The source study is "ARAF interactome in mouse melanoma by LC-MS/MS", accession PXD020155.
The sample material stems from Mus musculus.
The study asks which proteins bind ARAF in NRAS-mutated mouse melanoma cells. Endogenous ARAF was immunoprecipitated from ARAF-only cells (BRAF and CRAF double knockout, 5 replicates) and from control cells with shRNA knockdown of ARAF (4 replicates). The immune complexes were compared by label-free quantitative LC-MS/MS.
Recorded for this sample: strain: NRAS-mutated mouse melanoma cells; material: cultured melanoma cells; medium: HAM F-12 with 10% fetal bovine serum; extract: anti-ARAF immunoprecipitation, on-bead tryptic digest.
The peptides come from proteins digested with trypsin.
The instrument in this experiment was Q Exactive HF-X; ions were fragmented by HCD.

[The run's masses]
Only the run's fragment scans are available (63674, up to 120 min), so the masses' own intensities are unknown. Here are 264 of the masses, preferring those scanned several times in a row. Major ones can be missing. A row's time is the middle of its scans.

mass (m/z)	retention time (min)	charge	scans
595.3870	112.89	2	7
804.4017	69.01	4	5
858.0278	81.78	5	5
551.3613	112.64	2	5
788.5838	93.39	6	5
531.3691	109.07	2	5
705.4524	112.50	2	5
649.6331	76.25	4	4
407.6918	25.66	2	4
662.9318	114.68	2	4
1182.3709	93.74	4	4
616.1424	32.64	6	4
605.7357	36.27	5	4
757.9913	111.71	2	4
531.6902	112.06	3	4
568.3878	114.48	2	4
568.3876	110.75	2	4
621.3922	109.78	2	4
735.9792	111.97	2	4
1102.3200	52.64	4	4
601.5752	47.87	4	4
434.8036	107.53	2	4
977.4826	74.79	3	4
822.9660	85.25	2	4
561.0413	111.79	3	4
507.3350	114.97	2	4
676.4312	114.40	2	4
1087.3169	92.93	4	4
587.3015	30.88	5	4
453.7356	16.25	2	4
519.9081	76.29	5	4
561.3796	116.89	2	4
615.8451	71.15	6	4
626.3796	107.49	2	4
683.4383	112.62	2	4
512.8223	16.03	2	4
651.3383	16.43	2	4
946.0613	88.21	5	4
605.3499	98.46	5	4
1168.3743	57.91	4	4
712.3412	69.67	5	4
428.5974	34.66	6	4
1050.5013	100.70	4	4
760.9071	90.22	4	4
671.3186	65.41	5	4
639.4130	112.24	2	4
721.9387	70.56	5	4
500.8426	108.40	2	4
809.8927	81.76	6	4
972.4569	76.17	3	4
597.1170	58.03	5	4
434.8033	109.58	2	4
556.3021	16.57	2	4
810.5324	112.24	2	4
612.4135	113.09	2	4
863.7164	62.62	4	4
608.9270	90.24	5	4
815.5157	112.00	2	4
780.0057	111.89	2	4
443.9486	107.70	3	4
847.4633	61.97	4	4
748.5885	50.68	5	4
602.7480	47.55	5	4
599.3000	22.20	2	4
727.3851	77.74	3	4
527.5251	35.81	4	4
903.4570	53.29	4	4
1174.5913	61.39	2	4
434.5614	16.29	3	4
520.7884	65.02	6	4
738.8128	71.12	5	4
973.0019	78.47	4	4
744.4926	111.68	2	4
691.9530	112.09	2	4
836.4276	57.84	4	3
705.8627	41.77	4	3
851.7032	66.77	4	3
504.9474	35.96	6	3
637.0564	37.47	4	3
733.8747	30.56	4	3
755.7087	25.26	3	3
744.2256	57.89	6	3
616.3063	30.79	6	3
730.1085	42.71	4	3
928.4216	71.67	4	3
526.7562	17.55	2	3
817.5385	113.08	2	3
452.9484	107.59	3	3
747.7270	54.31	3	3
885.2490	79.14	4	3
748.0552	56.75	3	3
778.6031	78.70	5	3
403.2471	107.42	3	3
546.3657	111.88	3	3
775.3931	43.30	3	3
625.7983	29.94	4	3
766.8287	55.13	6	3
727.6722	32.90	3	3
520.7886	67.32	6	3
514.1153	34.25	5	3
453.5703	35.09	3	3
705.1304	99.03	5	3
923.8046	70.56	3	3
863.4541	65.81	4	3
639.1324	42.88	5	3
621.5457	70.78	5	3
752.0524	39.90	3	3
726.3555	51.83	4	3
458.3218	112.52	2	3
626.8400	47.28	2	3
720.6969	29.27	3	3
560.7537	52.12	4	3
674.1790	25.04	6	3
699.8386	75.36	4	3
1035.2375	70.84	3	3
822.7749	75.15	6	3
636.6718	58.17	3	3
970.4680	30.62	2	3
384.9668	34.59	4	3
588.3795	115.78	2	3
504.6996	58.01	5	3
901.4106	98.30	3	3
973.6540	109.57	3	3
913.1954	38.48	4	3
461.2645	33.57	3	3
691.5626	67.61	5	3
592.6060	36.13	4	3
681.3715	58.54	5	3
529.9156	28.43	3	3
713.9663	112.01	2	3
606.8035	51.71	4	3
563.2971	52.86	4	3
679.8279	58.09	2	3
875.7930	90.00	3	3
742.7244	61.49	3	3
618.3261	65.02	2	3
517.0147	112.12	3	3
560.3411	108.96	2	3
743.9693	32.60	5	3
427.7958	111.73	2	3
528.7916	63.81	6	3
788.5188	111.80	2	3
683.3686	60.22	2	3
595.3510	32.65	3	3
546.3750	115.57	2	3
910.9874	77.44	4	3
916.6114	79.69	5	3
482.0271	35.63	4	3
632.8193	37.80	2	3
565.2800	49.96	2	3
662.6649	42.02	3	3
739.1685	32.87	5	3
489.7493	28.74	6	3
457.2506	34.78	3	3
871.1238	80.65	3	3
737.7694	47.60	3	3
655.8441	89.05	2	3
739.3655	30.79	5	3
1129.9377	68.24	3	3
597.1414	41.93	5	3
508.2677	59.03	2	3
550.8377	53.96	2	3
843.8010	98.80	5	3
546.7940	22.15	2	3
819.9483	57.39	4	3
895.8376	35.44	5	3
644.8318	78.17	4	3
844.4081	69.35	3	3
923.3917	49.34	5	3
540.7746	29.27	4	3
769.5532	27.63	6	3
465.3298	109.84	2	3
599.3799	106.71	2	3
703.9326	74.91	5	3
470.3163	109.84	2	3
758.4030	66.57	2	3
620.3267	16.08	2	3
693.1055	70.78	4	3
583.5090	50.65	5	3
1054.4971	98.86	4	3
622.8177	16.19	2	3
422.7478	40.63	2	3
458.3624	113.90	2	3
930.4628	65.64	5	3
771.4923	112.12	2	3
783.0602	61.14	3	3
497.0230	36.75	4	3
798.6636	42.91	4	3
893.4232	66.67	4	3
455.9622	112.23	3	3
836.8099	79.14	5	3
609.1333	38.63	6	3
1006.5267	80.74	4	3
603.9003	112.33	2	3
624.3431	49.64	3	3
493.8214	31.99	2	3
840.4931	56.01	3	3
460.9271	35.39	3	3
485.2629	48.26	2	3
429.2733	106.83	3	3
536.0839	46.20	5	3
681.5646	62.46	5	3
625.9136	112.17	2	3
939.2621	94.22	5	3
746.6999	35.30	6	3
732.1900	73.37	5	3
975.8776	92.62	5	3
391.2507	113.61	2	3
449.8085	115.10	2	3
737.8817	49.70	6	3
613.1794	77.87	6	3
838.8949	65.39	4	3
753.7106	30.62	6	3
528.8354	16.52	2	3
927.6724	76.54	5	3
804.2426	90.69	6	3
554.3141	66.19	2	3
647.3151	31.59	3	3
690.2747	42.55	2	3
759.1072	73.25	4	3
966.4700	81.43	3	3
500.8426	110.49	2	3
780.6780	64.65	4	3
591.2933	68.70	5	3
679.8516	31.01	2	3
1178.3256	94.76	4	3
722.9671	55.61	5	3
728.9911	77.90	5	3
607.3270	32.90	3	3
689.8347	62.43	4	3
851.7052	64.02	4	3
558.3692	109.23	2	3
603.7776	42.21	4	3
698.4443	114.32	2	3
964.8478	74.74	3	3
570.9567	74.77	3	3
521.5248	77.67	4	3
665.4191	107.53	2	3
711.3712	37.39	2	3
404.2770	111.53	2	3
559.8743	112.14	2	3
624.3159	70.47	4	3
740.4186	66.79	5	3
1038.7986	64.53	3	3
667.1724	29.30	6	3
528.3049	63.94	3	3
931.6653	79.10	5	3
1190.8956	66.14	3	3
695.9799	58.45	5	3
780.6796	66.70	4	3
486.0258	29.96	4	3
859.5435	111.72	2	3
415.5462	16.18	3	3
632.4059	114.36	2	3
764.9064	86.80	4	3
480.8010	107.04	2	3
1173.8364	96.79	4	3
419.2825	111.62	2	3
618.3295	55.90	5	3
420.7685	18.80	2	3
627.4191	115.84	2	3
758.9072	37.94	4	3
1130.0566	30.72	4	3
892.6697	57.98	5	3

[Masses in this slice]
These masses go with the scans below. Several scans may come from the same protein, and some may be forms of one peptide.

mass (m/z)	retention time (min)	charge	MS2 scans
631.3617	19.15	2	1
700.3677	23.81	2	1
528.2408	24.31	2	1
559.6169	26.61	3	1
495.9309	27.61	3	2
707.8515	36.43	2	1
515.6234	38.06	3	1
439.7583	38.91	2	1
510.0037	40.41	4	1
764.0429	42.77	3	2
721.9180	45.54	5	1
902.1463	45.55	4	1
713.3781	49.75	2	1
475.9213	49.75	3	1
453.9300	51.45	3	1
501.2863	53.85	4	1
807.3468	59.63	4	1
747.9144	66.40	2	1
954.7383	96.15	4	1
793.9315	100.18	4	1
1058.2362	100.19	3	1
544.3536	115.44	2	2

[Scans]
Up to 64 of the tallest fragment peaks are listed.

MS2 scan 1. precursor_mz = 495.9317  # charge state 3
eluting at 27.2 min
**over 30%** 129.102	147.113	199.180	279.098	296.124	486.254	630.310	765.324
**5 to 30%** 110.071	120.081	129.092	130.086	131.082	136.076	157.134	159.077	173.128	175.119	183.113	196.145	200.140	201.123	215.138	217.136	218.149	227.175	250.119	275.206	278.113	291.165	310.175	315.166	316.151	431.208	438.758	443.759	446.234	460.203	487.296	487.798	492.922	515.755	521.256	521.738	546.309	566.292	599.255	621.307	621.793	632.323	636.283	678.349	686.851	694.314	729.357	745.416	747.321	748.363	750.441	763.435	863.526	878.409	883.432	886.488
Fragment annotation: Imm-H = 110.071, Imm-F = 120.081, y1-18 = 129.102, y1-17 = 130.086, y1 = 147.113, a2 = 199.180, y2-18 = 200.140, y2-17 = 201.123, y2 = 218.149, b2 = 227.175, y3-17 = 315.166, y8^2 = 515.755, y11-18^2 = 621.307, y11-17^2 = 621.793, y11^2 = 630.310, y12^2 = 686.851, y7 = 883.432
Leading candidate: IISAAFEERHNAK
Confidence in the match: 99%
Next best: none
Protein: Vacuolar protein sorting-associated protein 33A (Vps33a, Q9D2N9)
Probable second peptide in the scan: LLEDTESGK, 2+, precursor 496.25. Ions: y3 = 291.165, y5 = 521.256, y6 = 636.283, y7 = 765.324, y8 = 878.409

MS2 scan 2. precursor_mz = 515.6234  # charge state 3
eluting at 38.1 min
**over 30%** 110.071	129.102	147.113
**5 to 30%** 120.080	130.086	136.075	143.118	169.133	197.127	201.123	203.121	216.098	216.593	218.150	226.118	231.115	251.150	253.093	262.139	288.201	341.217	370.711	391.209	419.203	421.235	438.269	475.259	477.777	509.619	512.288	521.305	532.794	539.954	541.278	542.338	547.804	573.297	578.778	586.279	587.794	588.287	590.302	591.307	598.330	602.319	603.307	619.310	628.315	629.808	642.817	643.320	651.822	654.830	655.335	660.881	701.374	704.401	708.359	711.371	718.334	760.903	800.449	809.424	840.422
Fragment annotation: Imm-H = 110.071, Imm-F = 120.080, y1-18 = 129.102, y1-17 = 130.086, y1 = 147.113, y2-17 = 201.123, internal TN = 216.098, y2 = 218.150, b6^2 = 370.711, b7^2 = 421.235, b8^2 = 477.777, precursor-18^3 = 509.619, b9-18^2 = 512.288, b10-18^2 = 547.804, y6-18 = 573.297, y6 = 591.307, b11-18^2 = 598.330, y12^2 = 660.881, y7 = 704.401
Leading candidate: HSIRFVTLSATNAK
Confidence in the match: 99%
Next best: none
Protein: ATPase WRNIP1 (Wrnip1, Q91XU0)

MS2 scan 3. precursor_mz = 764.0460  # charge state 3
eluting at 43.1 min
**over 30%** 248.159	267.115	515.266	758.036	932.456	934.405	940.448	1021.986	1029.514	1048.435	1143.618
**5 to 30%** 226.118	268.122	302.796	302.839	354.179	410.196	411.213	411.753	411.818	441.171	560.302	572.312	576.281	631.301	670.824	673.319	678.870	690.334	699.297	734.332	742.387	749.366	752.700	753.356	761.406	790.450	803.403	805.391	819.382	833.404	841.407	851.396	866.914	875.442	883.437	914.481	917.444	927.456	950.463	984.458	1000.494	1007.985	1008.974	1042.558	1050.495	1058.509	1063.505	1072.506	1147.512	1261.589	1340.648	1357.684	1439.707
Fragment annotation: y2 = 248.159, b7^2 = 410.196, y9^2 = 572.312, b5 = 576.281, y11^2 = 678.870, b6 = 690.334, precursor-18^3 = 758.036, b7 = 819.382, b15^2 = 866.914, b8 = 934.405, b16^2 = 940.448, b17^2 = 1021.986, y8 = 1042.558, b9 = 1048.435, y18-18^2 = 1058.509, b18-18^2 = 1063.505, b18^2 = 1072.506, y9 = 1143.618, b10 = 1147.512
Leading candidate: RFNSANEDNVTQVRTFYTK
Confidence in the match: 99%
Next best: none
Protein: Catalase (Cat, P24270)

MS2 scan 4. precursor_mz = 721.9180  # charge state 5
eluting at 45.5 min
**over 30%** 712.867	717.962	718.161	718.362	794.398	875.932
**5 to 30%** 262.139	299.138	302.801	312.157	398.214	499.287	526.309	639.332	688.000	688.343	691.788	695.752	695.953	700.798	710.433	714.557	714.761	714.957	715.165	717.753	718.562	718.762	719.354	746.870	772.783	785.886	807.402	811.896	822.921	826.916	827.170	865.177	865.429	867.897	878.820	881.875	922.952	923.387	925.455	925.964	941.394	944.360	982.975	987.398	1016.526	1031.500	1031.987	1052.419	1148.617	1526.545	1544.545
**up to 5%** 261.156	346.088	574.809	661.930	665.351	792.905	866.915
Fragment annotation: y2 = 261.156, internal PDV = 312.157, internal DDD = 346.088, y3 = 398.214, y4 = 526.309, y10^2 = 574.809, y11^2 = 639.332, y17^3 = 688.000, y6 = 710.433, y12^2 = 712.867, b14^2 = 772.783, y13-17^2 = 785.886, y13^2 = 794.398, y14-18^2 = 866.915, y14^2 = 875.932, b16^2 = 878.820, b9-18 = 923.387, y15^2 = 925.455, y15^2+i = 925.964, b9 = 941.394, y16^2 = 982.975, y17^2 = 1031.500, b10-18 = 1052.419, y10 = 1148.617, b14-18 = 1526.545, b14 = 1544.545
Leading candidate: ESASQHTAEEEDDDPDVYYFESDHVALKHNK
Confidence in the match: 90%
Next best: none
Protein: ZZ-type zinc finger-containing protein 3 (Zzz3, Q6KAQ7)

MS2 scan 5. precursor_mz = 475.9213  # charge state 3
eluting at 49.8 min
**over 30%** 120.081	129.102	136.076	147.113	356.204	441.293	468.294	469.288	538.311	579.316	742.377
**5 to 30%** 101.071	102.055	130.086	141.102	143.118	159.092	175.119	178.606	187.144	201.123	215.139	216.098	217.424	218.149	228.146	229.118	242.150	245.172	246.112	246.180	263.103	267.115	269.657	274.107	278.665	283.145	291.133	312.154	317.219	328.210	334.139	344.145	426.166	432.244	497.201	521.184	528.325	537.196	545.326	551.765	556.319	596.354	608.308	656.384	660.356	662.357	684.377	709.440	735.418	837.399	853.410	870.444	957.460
Fragment annotation: Imm-Q = 101.071, Imm-F = 120.081, y1-18 = 129.102, y1-17 = 130.086, Imm-Y = 136.076, y1 = 147.113, b3^2 = 178.606, internal LS = 201.123, internal SQ = 216.098, b2 = 228.146, internal QL = 242.150, y2 = 246.180, internal FD = 263.103, b5-18^2 = 269.657, b5^2 = 278.665, y3 = 317.219, a3 = 328.210, internal FDA = 334.139, b3 = 356.204, internal YFD = 426.166, y4 = 432.244, a4 = 441.293, b4 = 469.288, internal YFDA = 497.201, a5 = 528.325, b5-18 = 538.311, b5 = 556.319, y5 = 579.316, a6 = 656.384, b6 = 684.377, y6 = 742.377, y7-17 = 853.410, y8 = 957.460
Leading candidate: RAQLSQYFDAVK
Confidence in the match: 99%
Next best: none
Protein: WW domain-binding protein 11 (Wbp11, Q923D5)

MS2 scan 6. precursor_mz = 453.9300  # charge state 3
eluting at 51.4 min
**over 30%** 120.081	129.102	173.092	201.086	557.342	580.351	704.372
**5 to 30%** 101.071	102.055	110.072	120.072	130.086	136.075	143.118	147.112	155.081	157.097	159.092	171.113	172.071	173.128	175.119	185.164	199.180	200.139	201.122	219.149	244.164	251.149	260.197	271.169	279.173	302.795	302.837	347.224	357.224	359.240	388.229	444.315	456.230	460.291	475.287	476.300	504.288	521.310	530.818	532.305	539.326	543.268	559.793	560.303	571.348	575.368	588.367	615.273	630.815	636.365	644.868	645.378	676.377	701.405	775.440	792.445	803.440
Fragment annotation: Imm-E = 102.055, Imm-F = 120.081, a2 = 173.092, internal VT-28 = 173.128, y1 = 175.119, b2 = 201.086, internal VT = 201.122, y5^2 = 279.173, internal VTR = 357.224, y3 = 359.240, y4 = 460.291, y9^2 = 530.818, y5-18 = 539.326, y5 = 557.342, y10-18^2 = 571.348, y10^2 = 580.351, y11^2 = 644.868, a6 = 676.377, b6 = 704.372, a7 = 775.440, b7 = 803.440
Leading candidate: AEVTRFVPTALR
Confidence in the match: 99%
Next best: none
Protein: WW domain-binding protein 11 (Wbp11, Q923D5)

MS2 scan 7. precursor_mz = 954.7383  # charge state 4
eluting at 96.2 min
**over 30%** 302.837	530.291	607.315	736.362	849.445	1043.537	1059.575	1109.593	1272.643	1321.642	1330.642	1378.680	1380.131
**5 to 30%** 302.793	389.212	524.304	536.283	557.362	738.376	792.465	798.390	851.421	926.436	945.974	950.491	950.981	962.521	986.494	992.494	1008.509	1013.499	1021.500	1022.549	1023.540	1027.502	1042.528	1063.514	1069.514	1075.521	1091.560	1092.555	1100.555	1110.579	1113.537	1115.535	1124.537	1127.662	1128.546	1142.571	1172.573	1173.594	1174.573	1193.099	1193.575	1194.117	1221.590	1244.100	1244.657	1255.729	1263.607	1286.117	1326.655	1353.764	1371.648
Fragment annotation: y4 = 389.212, internal PLLEA = 524.304, y10^2 = 530.291, y5 = 536.283, y6 = 607.315, y7 = 736.362, b6 = 792.465, y8 = 849.445, y9 = 962.521, y18^2 = 986.494, y28^3 = 1008.509, b8 = 1022.549, y10 = 1059.575, y20-18^2 = 1091.560, b9-17 = 1092.555, y20^2 = 1100.555, b9 = 1109.593, b19^2 = 1115.535, y11 = 1173.594, y22^2 = 1193.099, b21^2 = 1221.590, y12 = 1244.657, y24-17^2 = 1263.607, b10 = 1272.643, b22^2 = 1286.117, b23^2 = 1321.642, b24^2 = 1378.680
Leading candidate: FVLRYLTESYGTGQDIDDRIVEANPLLEAFGNAK via the M+1 peak
Confidence in the match: 99%
Next best: none
Protein: Unconventional myosin-VI (Myo6, Q64331)

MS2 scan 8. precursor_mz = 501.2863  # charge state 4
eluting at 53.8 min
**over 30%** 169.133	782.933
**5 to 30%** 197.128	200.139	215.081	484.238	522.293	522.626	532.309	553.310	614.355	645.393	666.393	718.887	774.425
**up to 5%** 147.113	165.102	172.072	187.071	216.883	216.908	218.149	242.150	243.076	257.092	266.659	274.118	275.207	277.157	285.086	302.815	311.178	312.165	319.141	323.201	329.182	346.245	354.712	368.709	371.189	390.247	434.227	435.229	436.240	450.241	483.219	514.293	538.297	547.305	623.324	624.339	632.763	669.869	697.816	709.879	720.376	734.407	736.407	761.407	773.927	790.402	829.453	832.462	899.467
Fragment annotation: y1 = 147.113, b3 = 242.150, y4^2 = 277.157, y3 = 390.247, y13^3 = 522.293, y13^3+i = 522.626, y4 = 553.310, internal PGRTPN = 623.324, y5 = 666.393, y12^2 = 734.407, y13-18^2 = 773.927, y13-17^2 = 774.425, y13^2 = 782.933, y6 = 829.453, y14^2 = 832.462
Leading candidate: AGIPVPGRTPNLYIYSRK
Confidence in the match: 99%
Next best: none
Protein: ZZ-type zinc finger-containing protein 3 (Zzz3, Q6KAQ7)

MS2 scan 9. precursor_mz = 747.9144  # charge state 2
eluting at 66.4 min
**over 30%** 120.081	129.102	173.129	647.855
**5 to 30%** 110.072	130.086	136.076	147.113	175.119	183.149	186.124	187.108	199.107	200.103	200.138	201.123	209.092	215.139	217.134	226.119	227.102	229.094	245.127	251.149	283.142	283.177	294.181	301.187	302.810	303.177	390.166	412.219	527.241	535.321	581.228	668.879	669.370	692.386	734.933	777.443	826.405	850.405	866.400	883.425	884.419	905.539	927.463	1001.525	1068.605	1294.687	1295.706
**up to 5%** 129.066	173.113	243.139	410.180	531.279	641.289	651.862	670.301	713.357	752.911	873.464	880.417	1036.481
Fragment annotation: Imm-F = 120.081, y1-18 = 129.102, y1-17 = 130.086, Imm-Y = 136.076, y1 = 147.113, a2 = 173.129, b2 = 201.123, y2 = 294.181, internal PEY = 390.166, y4 = 535.321, y10^2 = 647.855, y6 = 777.443, y7 = 905.539, y8 = 1068.605, y10 = 1294.687
Leading candidate: SLPEYKELLQFK
Confidence in the match: 99%
Next best: none
Protein: ZZ-type zinc finger-containing protein 3 (Zzz3, Q6KAQ7)

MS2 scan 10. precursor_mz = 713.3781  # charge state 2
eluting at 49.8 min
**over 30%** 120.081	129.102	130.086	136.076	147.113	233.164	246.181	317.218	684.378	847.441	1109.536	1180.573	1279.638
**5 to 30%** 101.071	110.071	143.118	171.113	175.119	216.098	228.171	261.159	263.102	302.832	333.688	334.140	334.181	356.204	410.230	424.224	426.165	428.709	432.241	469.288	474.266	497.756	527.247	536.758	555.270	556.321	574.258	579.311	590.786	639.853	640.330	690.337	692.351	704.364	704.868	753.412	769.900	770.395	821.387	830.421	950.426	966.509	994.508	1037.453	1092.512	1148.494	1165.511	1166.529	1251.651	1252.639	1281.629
Same neutral mass as scan 5, in a different charge state and at about the same time. The peaks in common include that scan's b4, b5, b6, y1, y2, y3, y4 and y5.
Fragment annotation: Imm-Q = 101.071, Imm-F = 120.081, y1-18 = 129.102, y1-17 = 130.086, Imm-Y = 136.076, internal AV-28 = 143.118, y1 = 147.113, internal AV = 171.113, internal SQ = 216.098, y2-18 = 228.171, y2 = 246.181, internal FD = 263.102, y3 = 317.218, b6-18^2 = 333.688, internal FDA = 334.140, b6-17^2 = 334.181, b3 = 356.204, b7^2 = 424.224, internal YFD = 426.165, y4 = 432.241, b4 = 469.288, b8^2 = 497.756, b9^2 = 555.270, b5 = 556.321, y5 = 579.311, b10^2 = 590.786, b11^2 = 640.330, b6 = 684.378, precursor-18^2 = 704.364, precursor-17^2 = 704.868, b7-17 = 830.421, b7 = 847.441, a8 = 966.509, b8 = 994.508, b9-17 = 1092.512, b9 = 1109.536, b10 = 1180.573, a11 = 1251.651, b11 = 1279.638
Leading candidate: RAQLSQYFDAVK
Confidence in the match: 99%
Next best: none
Protein: WW domain-binding protein 11 (Wbp11, Q923D5)

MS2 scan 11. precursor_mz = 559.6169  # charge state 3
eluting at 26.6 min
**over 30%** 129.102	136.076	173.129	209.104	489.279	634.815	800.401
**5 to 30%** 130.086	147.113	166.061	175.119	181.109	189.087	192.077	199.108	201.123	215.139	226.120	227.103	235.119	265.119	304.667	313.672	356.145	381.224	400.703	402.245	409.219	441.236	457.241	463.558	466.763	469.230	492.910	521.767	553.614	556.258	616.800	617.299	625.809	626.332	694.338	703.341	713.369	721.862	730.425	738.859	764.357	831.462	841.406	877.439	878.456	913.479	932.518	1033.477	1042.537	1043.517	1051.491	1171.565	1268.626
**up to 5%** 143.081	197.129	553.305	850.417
Fragment annotation: a2 = 173.129, y1 = 175.119, internal AH-28 = 181.109, internal PE-28 = 199.108, b2 = 201.123, internal AH = 209.104, internal PE = 227.103, internal HP = 235.119, y5-18^2 = 304.667, y5^2 = 313.672, internal PEE = 356.145, a4 = 381.224, y7^2 = 400.703, y3 = 402.245, b4 = 409.219, y8^2 = 457.241, y12^3 = 469.230, y4 = 489.279, y13^3 = 492.910, y9^2 = 521.767, precursor-18^3 = 553.614, internal PEEIS = 556.258, b6-18 = 617.299, y11-18^2 = 625.809, y5 = 626.332, y11^2 = 634.815, y12-18^2 = 694.338, y12^2 = 703.341, y6 = 713.369, y13^2 = 738.859, b7 = 764.357, y7 = 800.401, b8 = 877.439, y8 = 913.479, y9 = 1042.537, b10 = 1051.491, y10 = 1171.565, y11 = 1268.626
Leading candidate: SIAHPEEISSHSQVR
Confidence in the match: 99%
Next best: none
Protein: ZZ-type zinc finger-containing protein 3 (Zzz3, Q6KAQ7)

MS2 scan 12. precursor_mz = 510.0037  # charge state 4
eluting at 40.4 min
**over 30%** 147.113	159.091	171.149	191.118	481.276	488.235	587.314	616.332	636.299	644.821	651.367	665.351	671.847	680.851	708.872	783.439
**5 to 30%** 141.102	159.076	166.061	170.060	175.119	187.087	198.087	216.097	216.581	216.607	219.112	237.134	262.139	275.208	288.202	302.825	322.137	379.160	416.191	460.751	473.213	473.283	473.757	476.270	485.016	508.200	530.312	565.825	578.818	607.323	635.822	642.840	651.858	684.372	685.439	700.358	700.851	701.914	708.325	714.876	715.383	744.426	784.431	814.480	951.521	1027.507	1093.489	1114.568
Fragment annotation: y1 = 147.113, Imm-W = 159.091, y3-18^2 = 187.087, a2 = 191.118, internal AGS-18 = 198.087, internal AGS = 216.097, b2 = 219.112, y2 = 262.139, b5-18 = 416.191, b6-18 = 473.213, y4 = 488.235, y10-18^2 = 578.818, y11-18^2 = 607.323, y5 = 616.332, y12-18^2 = 671.847, y12^2 = 680.851, y6 = 744.426
Leading candidate: FAGSAGWEGTESLKKPEDK
Confidence in the match: 90%
Next best: none
Protein: Protein Red (Ik, Q9Z1M8)

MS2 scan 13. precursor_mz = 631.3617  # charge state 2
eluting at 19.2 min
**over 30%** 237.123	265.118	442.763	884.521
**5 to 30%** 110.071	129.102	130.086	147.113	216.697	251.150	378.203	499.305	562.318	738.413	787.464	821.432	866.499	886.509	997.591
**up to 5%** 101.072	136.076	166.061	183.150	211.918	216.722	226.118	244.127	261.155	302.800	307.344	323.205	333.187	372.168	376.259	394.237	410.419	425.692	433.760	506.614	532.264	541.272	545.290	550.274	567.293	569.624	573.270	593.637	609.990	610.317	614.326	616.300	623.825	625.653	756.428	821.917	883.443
Fragment annotation: y1-18 = 129.102, y1-17 = 130.086, Imm-Y = 136.076, y1 = 147.113, a2 = 237.123, b2 = 265.118, internal PPK = 323.205, y3 = 376.259, b3 = 378.203, y7^2 = 394.237, y8-18^2 = 433.760, y8^2 = 442.763, y9^2 = 499.305, y5-17 = 545.290, y5 = 562.318, internal PPKGET = 610.317, y7 = 787.464, y8-18 = 866.499, y8 = 884.521
Leading candidate: TYIPPKGETKK
Confidence in the match: 99%
Next best: none
Protein: High mobility group protein B1 (Hmgb1, P63158)

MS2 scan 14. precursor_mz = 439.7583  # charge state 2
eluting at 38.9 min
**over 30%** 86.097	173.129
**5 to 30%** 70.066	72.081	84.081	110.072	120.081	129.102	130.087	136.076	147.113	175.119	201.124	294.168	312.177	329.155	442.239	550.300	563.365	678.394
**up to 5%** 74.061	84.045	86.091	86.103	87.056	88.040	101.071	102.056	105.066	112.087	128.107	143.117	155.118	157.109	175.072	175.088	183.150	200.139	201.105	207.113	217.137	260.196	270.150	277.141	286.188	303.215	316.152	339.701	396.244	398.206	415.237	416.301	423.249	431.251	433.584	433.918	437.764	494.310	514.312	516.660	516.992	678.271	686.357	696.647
Fragment annotation: Imm-K-17 = 84.081, Imm-L/I = 86.097, Imm-D = 88.040, Imm-R-17 = 112.087, Imm-F = 120.081, y1-18 = 129.102, y1-17 = 130.087, y1 = 147.113, a2 = 173.129, b2 = 201.124, y2-17 = 286.188, y2 = 303.215, b3 = 316.152, y5^2 = 339.701, y6^2 = 396.244, y3 = 416.301, precursor-17^2 = 431.251, y4 = 563.365, y5 = 678.394
Leading candidate: SIDFLRK
Confidence in the match: 99%
Next best: none
Protein: Circadian locomoter output cycles protein kaput (Clock, O08785)

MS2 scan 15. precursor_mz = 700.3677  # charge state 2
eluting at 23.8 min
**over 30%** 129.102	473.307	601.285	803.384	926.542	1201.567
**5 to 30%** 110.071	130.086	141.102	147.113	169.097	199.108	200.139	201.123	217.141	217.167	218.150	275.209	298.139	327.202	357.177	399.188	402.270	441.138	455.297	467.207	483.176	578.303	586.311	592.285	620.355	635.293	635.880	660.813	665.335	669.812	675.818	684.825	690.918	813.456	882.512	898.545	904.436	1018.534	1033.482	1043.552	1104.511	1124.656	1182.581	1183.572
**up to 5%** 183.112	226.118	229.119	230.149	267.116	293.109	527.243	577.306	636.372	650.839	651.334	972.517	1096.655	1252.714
Fragment annotation: y1-18 = 129.102, y1-17 = 130.086, y1 = 147.113, y2-18 = 200.139, a2 = 201.123, y2 = 218.150, b2 = 229.119, b3 = 357.177, y4 = 402.270, y11-18^2 = 577.306, y11^2 = 586.311, y12^2 = 650.839, y9 = 972.517, y10 = 1043.552, b11 = 1182.581
Leading candidate: VEQANNARDALAK
Confidence in the match: 90%
Next best: none
Protein: Unconventional myosin-VI (Myo6, Q64331)

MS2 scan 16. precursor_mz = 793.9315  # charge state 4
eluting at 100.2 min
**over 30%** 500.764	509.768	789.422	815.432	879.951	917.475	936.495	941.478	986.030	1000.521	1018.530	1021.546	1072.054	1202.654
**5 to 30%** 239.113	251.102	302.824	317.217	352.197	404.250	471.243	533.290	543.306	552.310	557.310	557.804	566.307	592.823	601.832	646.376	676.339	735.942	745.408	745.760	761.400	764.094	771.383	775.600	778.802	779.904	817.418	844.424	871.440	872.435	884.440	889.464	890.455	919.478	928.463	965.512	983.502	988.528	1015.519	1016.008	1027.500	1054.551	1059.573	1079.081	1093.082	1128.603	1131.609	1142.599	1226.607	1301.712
Fragment annotation: a2 = 251.102, y3 = 317.217, y4 = 404.250, b8-18^2 = 500.764, b8^2 = 509.768, y5 = 533.290, b9-18^2 = 557.310, b9-17^2 = 557.804, b9^2 = 566.307, b10-18^2 = 592.823, b10^2 = 601.832, y6 = 646.376, b5 = 676.339, y7 = 761.400, y14^2 = 779.904, b6 = 789.422, y15^2 = 815.432, y8-18 = 871.440, y8-17 = 872.435, y16^2 = 879.951, y8 = 889.464, b7 = 917.475, y17^2 = 936.495, y18^2 = 986.030, y9 = 988.528, b8-18 = 1000.521, b8 = 1018.530, y19^2 = 1021.546, y10 = 1059.573, b19^2 = 1093.082, y21^2 = 1128.603, b9 = 1131.609, b10 = 1202.654, b11 = 1301.712
Leading candidate: DYQRLLQTIAVLEAQRSQAVQDLESLGK
Confidence in the match: 99%
Next best: none
Protein: ZZ-type zinc finger-containing protein 3 (Zzz3, Q6KAQ7)

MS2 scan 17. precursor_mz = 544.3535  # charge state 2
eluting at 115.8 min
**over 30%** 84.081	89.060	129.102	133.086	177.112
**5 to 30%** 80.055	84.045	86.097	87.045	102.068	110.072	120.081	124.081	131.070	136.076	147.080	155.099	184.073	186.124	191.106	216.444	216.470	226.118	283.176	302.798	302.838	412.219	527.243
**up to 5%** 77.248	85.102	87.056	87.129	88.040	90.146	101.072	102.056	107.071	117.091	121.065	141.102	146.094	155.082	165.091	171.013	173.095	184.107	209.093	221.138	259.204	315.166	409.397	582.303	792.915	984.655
Fragment annotation: -
Leading candidate: not identified

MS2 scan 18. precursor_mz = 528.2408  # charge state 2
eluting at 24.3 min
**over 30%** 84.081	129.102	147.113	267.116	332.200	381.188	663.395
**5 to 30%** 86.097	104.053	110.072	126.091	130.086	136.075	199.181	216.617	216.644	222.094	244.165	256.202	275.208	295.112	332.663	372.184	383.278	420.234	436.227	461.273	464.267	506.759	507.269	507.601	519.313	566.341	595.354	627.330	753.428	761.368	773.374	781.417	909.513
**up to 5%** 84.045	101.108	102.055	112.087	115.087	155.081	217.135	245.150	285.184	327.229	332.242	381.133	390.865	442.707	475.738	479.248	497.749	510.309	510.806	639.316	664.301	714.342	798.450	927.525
Fragment annotation: -
Leading candidate: unassigned

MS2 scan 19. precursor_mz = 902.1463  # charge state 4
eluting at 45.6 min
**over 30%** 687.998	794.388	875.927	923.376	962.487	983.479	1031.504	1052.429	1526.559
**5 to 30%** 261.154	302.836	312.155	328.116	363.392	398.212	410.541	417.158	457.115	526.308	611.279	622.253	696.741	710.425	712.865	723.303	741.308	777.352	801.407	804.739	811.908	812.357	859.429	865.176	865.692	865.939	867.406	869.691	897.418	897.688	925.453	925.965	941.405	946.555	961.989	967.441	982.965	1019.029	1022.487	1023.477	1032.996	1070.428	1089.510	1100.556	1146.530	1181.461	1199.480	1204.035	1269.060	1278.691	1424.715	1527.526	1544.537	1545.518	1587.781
Same neutral mass as scan 4, at another charge and at about the same time. Recurring here: that scan's y6, y12^2, y13^2, y14^2, y15^2, y16^2, y17^2 and y17^3.
Fragment annotation: y2 = 261.154, internal PDV = 312.155, y3 = 398.212, y4 = 526.308, b6-18 = 622.253, y17^3 = 687.998, y6 = 710.425, y12^2 = 712.865, b7-18 = 723.303, b7 = 741.308, y13^2 = 794.388, b8 = 812.357, y14-17^2 = 867.406, y14^2 = 875.927, b9-18 = 923.376, y15^2 = 925.453, b9 = 941.405, y8 = 946.555, y16^2 = 982.965, y17-18^2 = 1022.487, y17^2 = 1031.504, b10-18 = 1052.429, b10 = 1070.428, y19^2 = 1146.530, b11-18 = 1181.461, b11 = 1199.480, y20^2 = 1204.035, y12 = 1424.715, b14-18 = 1526.559, b14-17 = 1527.526, b14 = 1544.537, y13 = 1587.781
Leading candidate: ESASQHTAEEEDDDPDVYYFESDHVALKHNK
Confidence in the match: 99%
Next best: none
Protein: ZZ-type zinc finger-containing protein 3 (Zzz3, Q6KAQ7)

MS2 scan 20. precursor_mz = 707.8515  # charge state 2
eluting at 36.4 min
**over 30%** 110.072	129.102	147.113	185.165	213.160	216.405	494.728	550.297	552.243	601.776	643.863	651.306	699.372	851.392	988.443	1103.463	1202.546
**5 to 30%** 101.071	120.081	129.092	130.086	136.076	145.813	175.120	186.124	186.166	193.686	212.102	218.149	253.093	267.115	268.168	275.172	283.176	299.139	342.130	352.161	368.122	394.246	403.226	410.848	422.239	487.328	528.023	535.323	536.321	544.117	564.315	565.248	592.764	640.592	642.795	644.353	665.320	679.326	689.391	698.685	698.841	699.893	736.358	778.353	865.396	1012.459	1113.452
Fragment annotation: Imm-Q = 101.071, Imm-H = 110.072, Imm-F = 120.081, y1-18 = 129.102, y1-17 = 130.086, y1 = 147.113, a2 = 185.165, a2+i = 186.166, b2 = 213.160, y2 = 218.149, internal DH = 253.093, y3 = 275.172, internal VDH = 352.161, internal DHD = 368.122, y4 = 403.226, y9^2 = 494.728, a5 = 536.321, y5 = 550.297, y10^2 = 552.243, b5 = 564.315, y11-18^2 = 592.764, y11^2 = 601.776, y12-17^2 = 642.795, y12^2 = 651.306, y6 = 665.320, precursor-18^2 = 698.841, y7 = 736.358, y8 = 851.392, b8 = 865.396, y9 = 988.443, b9 = 1012.459, y10 = 1103.463, y11 = 1202.546
Leading candidate: IVVDHDADFQGAK
Confidence in the match: 99%
Next best: none
Protein: ZZ-type zinc finger-containing protein 3 (Zzz3, Q6KAQ7)

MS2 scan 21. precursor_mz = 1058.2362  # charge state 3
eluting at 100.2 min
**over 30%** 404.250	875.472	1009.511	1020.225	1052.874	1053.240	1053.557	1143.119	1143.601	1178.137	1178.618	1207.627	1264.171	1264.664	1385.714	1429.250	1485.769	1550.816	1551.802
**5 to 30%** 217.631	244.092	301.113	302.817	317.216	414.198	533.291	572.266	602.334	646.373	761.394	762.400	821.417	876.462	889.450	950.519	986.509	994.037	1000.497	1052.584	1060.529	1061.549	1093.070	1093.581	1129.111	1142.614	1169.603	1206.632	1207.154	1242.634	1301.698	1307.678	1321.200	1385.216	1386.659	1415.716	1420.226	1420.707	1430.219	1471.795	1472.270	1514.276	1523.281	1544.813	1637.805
The same neutral mass as scan 16, at another charge and at about the same time. Shared peaks include that scan's b11, b19^2, y3, y4, y5, y6, y7 and y8.
Fragment annotation: y3 = 317.216, y4 = 404.250, y5 = 533.291, y6 = 646.373, y7 = 761.394, y8 = 889.450, b8-18 = 1000.497, b19^2 = 1093.070, b19^2+i = 1093.581, b20^2 = 1142.614, b20^2+i = 1143.119, y11-18 = 1169.603, b21^2 = 1206.632, b22^2 = 1264.171, b11 = 1301.698, b24^2 = 1385.216, b25-17^2 = 1420.226
Leading candidate: DYQRLLQTIAVLEAQRSQAVQDLESLGK
Confidence in the match: 90%
Next best: none
Protein: ZZ-type zinc finger-containing protein 3 (Zzz3, Q6KAQ7)

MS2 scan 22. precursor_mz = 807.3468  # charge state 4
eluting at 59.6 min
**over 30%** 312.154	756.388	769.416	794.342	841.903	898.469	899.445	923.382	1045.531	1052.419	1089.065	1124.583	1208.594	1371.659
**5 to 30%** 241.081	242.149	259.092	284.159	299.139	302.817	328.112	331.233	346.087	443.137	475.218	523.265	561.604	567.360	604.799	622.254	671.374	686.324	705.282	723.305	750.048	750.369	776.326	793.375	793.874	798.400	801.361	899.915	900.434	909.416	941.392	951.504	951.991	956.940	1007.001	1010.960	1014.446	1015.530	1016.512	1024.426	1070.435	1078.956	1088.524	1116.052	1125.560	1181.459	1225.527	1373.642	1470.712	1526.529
Relative to scan 4, this peptide measures about 379.20 Da lighter. Shared peaks include scan 4's b9. Shifted by that mass, divided by the ion's charge: that scan's y6 to 331.233 (y3 here), y10 to 769.416 (y7 here), y12^2 to 523.265 (y9^2 here), y13^2 to 604.799 (y10^2 here), y14^2 to 686.324 (y11^2 here).
Fragment annotation: internal EE-18 = 241.081, internal EE = 259.092, internal PDV = 312.154, internal DDP = 328.112, y3 = 331.233, internal DDD = 346.087, internal DDDP = 443.137, internal PDVY = 475.218, y9^2 = 523.265, y14^3 = 561.604, y5 = 567.360, y10^2 = 604.799, b6-18 = 622.254, y11^2 = 686.324, b7-18 = 723.305, y7 = 769.416, y13^2 = 793.375, y13^2+i = 793.874, b8-18 = 794.342, y14^2 = 841.903, y8 = 898.469, b9-18 = 923.382, b9 = 941.392, y16^2 = 956.940, y17^2 = 1014.446, y9 = 1045.531, b10-18 = 1052.419, b10 = 1070.435, y18^2 = 1078.956, b11-18 = 1181.459, y10 = 1208.594, y11 = 1371.659, y12 = 1470.712, b14-18 = 1526.529
Leading candidate: ESASQHTAEEEDDDPDVYYFESDHVALK
Confidence in the match: 99%
Next best: none
Protein: ZZ-type zinc finger-containing protein 3 (Zzz3, Q6KAQ7)

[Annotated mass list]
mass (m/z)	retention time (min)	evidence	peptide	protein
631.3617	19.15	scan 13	TYIPPKGETKK	Hmgb1
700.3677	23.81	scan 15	VEQANNARDALAK	Myo6
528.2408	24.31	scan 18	unknown	-
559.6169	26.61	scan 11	SIAHPEEISSHSQVR	Zzz3
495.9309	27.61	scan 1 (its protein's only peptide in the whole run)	IISAAFEERHNAK	Vps33a (rests on one peptide)
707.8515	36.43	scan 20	IVVDHDADFQGAK	Zzz3
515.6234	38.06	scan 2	HSIRFVTLSATNAK	Wrnip1
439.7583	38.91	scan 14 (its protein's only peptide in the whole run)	SIDFLRK	Clock (rests on one peptide)
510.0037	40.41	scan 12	FAGSAGWEGTESLKKPEDK	Ik
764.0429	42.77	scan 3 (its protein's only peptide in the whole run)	RFNSANEDNVTQVRTFYTK	Cat (rests on one peptide)
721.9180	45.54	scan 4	ESASQHTAEEEDDDPDVYYFESDHVALKHNK	Zzz3
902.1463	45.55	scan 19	ESASQHTAEEEDDDPDVYYFESDHVALKHNK	Zzz3
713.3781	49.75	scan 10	RAQLSQYFDAVK	Wbp11
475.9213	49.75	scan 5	RAQLSQYFDAVK	Wbp11
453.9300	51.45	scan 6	AEVTRFVPTALR	Wbp11
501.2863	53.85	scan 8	AGIPVPGRTPNLYIYSRK	Zzz3
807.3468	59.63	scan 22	ESASQHTAEEEDDDPDVYYFESDHVALK	Zzz3
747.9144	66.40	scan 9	SLPEYKELLQFK	Zzz3
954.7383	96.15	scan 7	FVLRYLTESYGTGQDIDDRIVEANPLLEAFGNAK via the M+1 peak	Myo6
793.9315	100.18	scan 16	DYQRLLQTIAVLEAQRSQAVQDLESLGK	Zzz3
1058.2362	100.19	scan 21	DYQRLLQTIAVLEAQRSQAVQDLESLGK	Zzz3
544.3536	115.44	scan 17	unknown	-

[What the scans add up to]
- Scans 4, 8, 9, 11, 16, 19, 20, 21 and 22: 7 peptides of ZZ-type zinc finger-containing protein 3 (Zzz3, Q6KAQ7). These scans cover residues 39-53, 156-168, 478-536, 716-733 and 795-806 of its 910 residues.
- Scans 5, 6 and 10: 2 peptides of WW domain-binding protein 11 (Wbp11, Q923D5). These scans cover residues 118-129 and 573-584 of its 641 residues.
- Scans 7 and 15: 2 peptides of Unconventional myosin-VI (Myo6, Q64331). These scans cover residues 163-196 and 413-425 of its 1262 residues.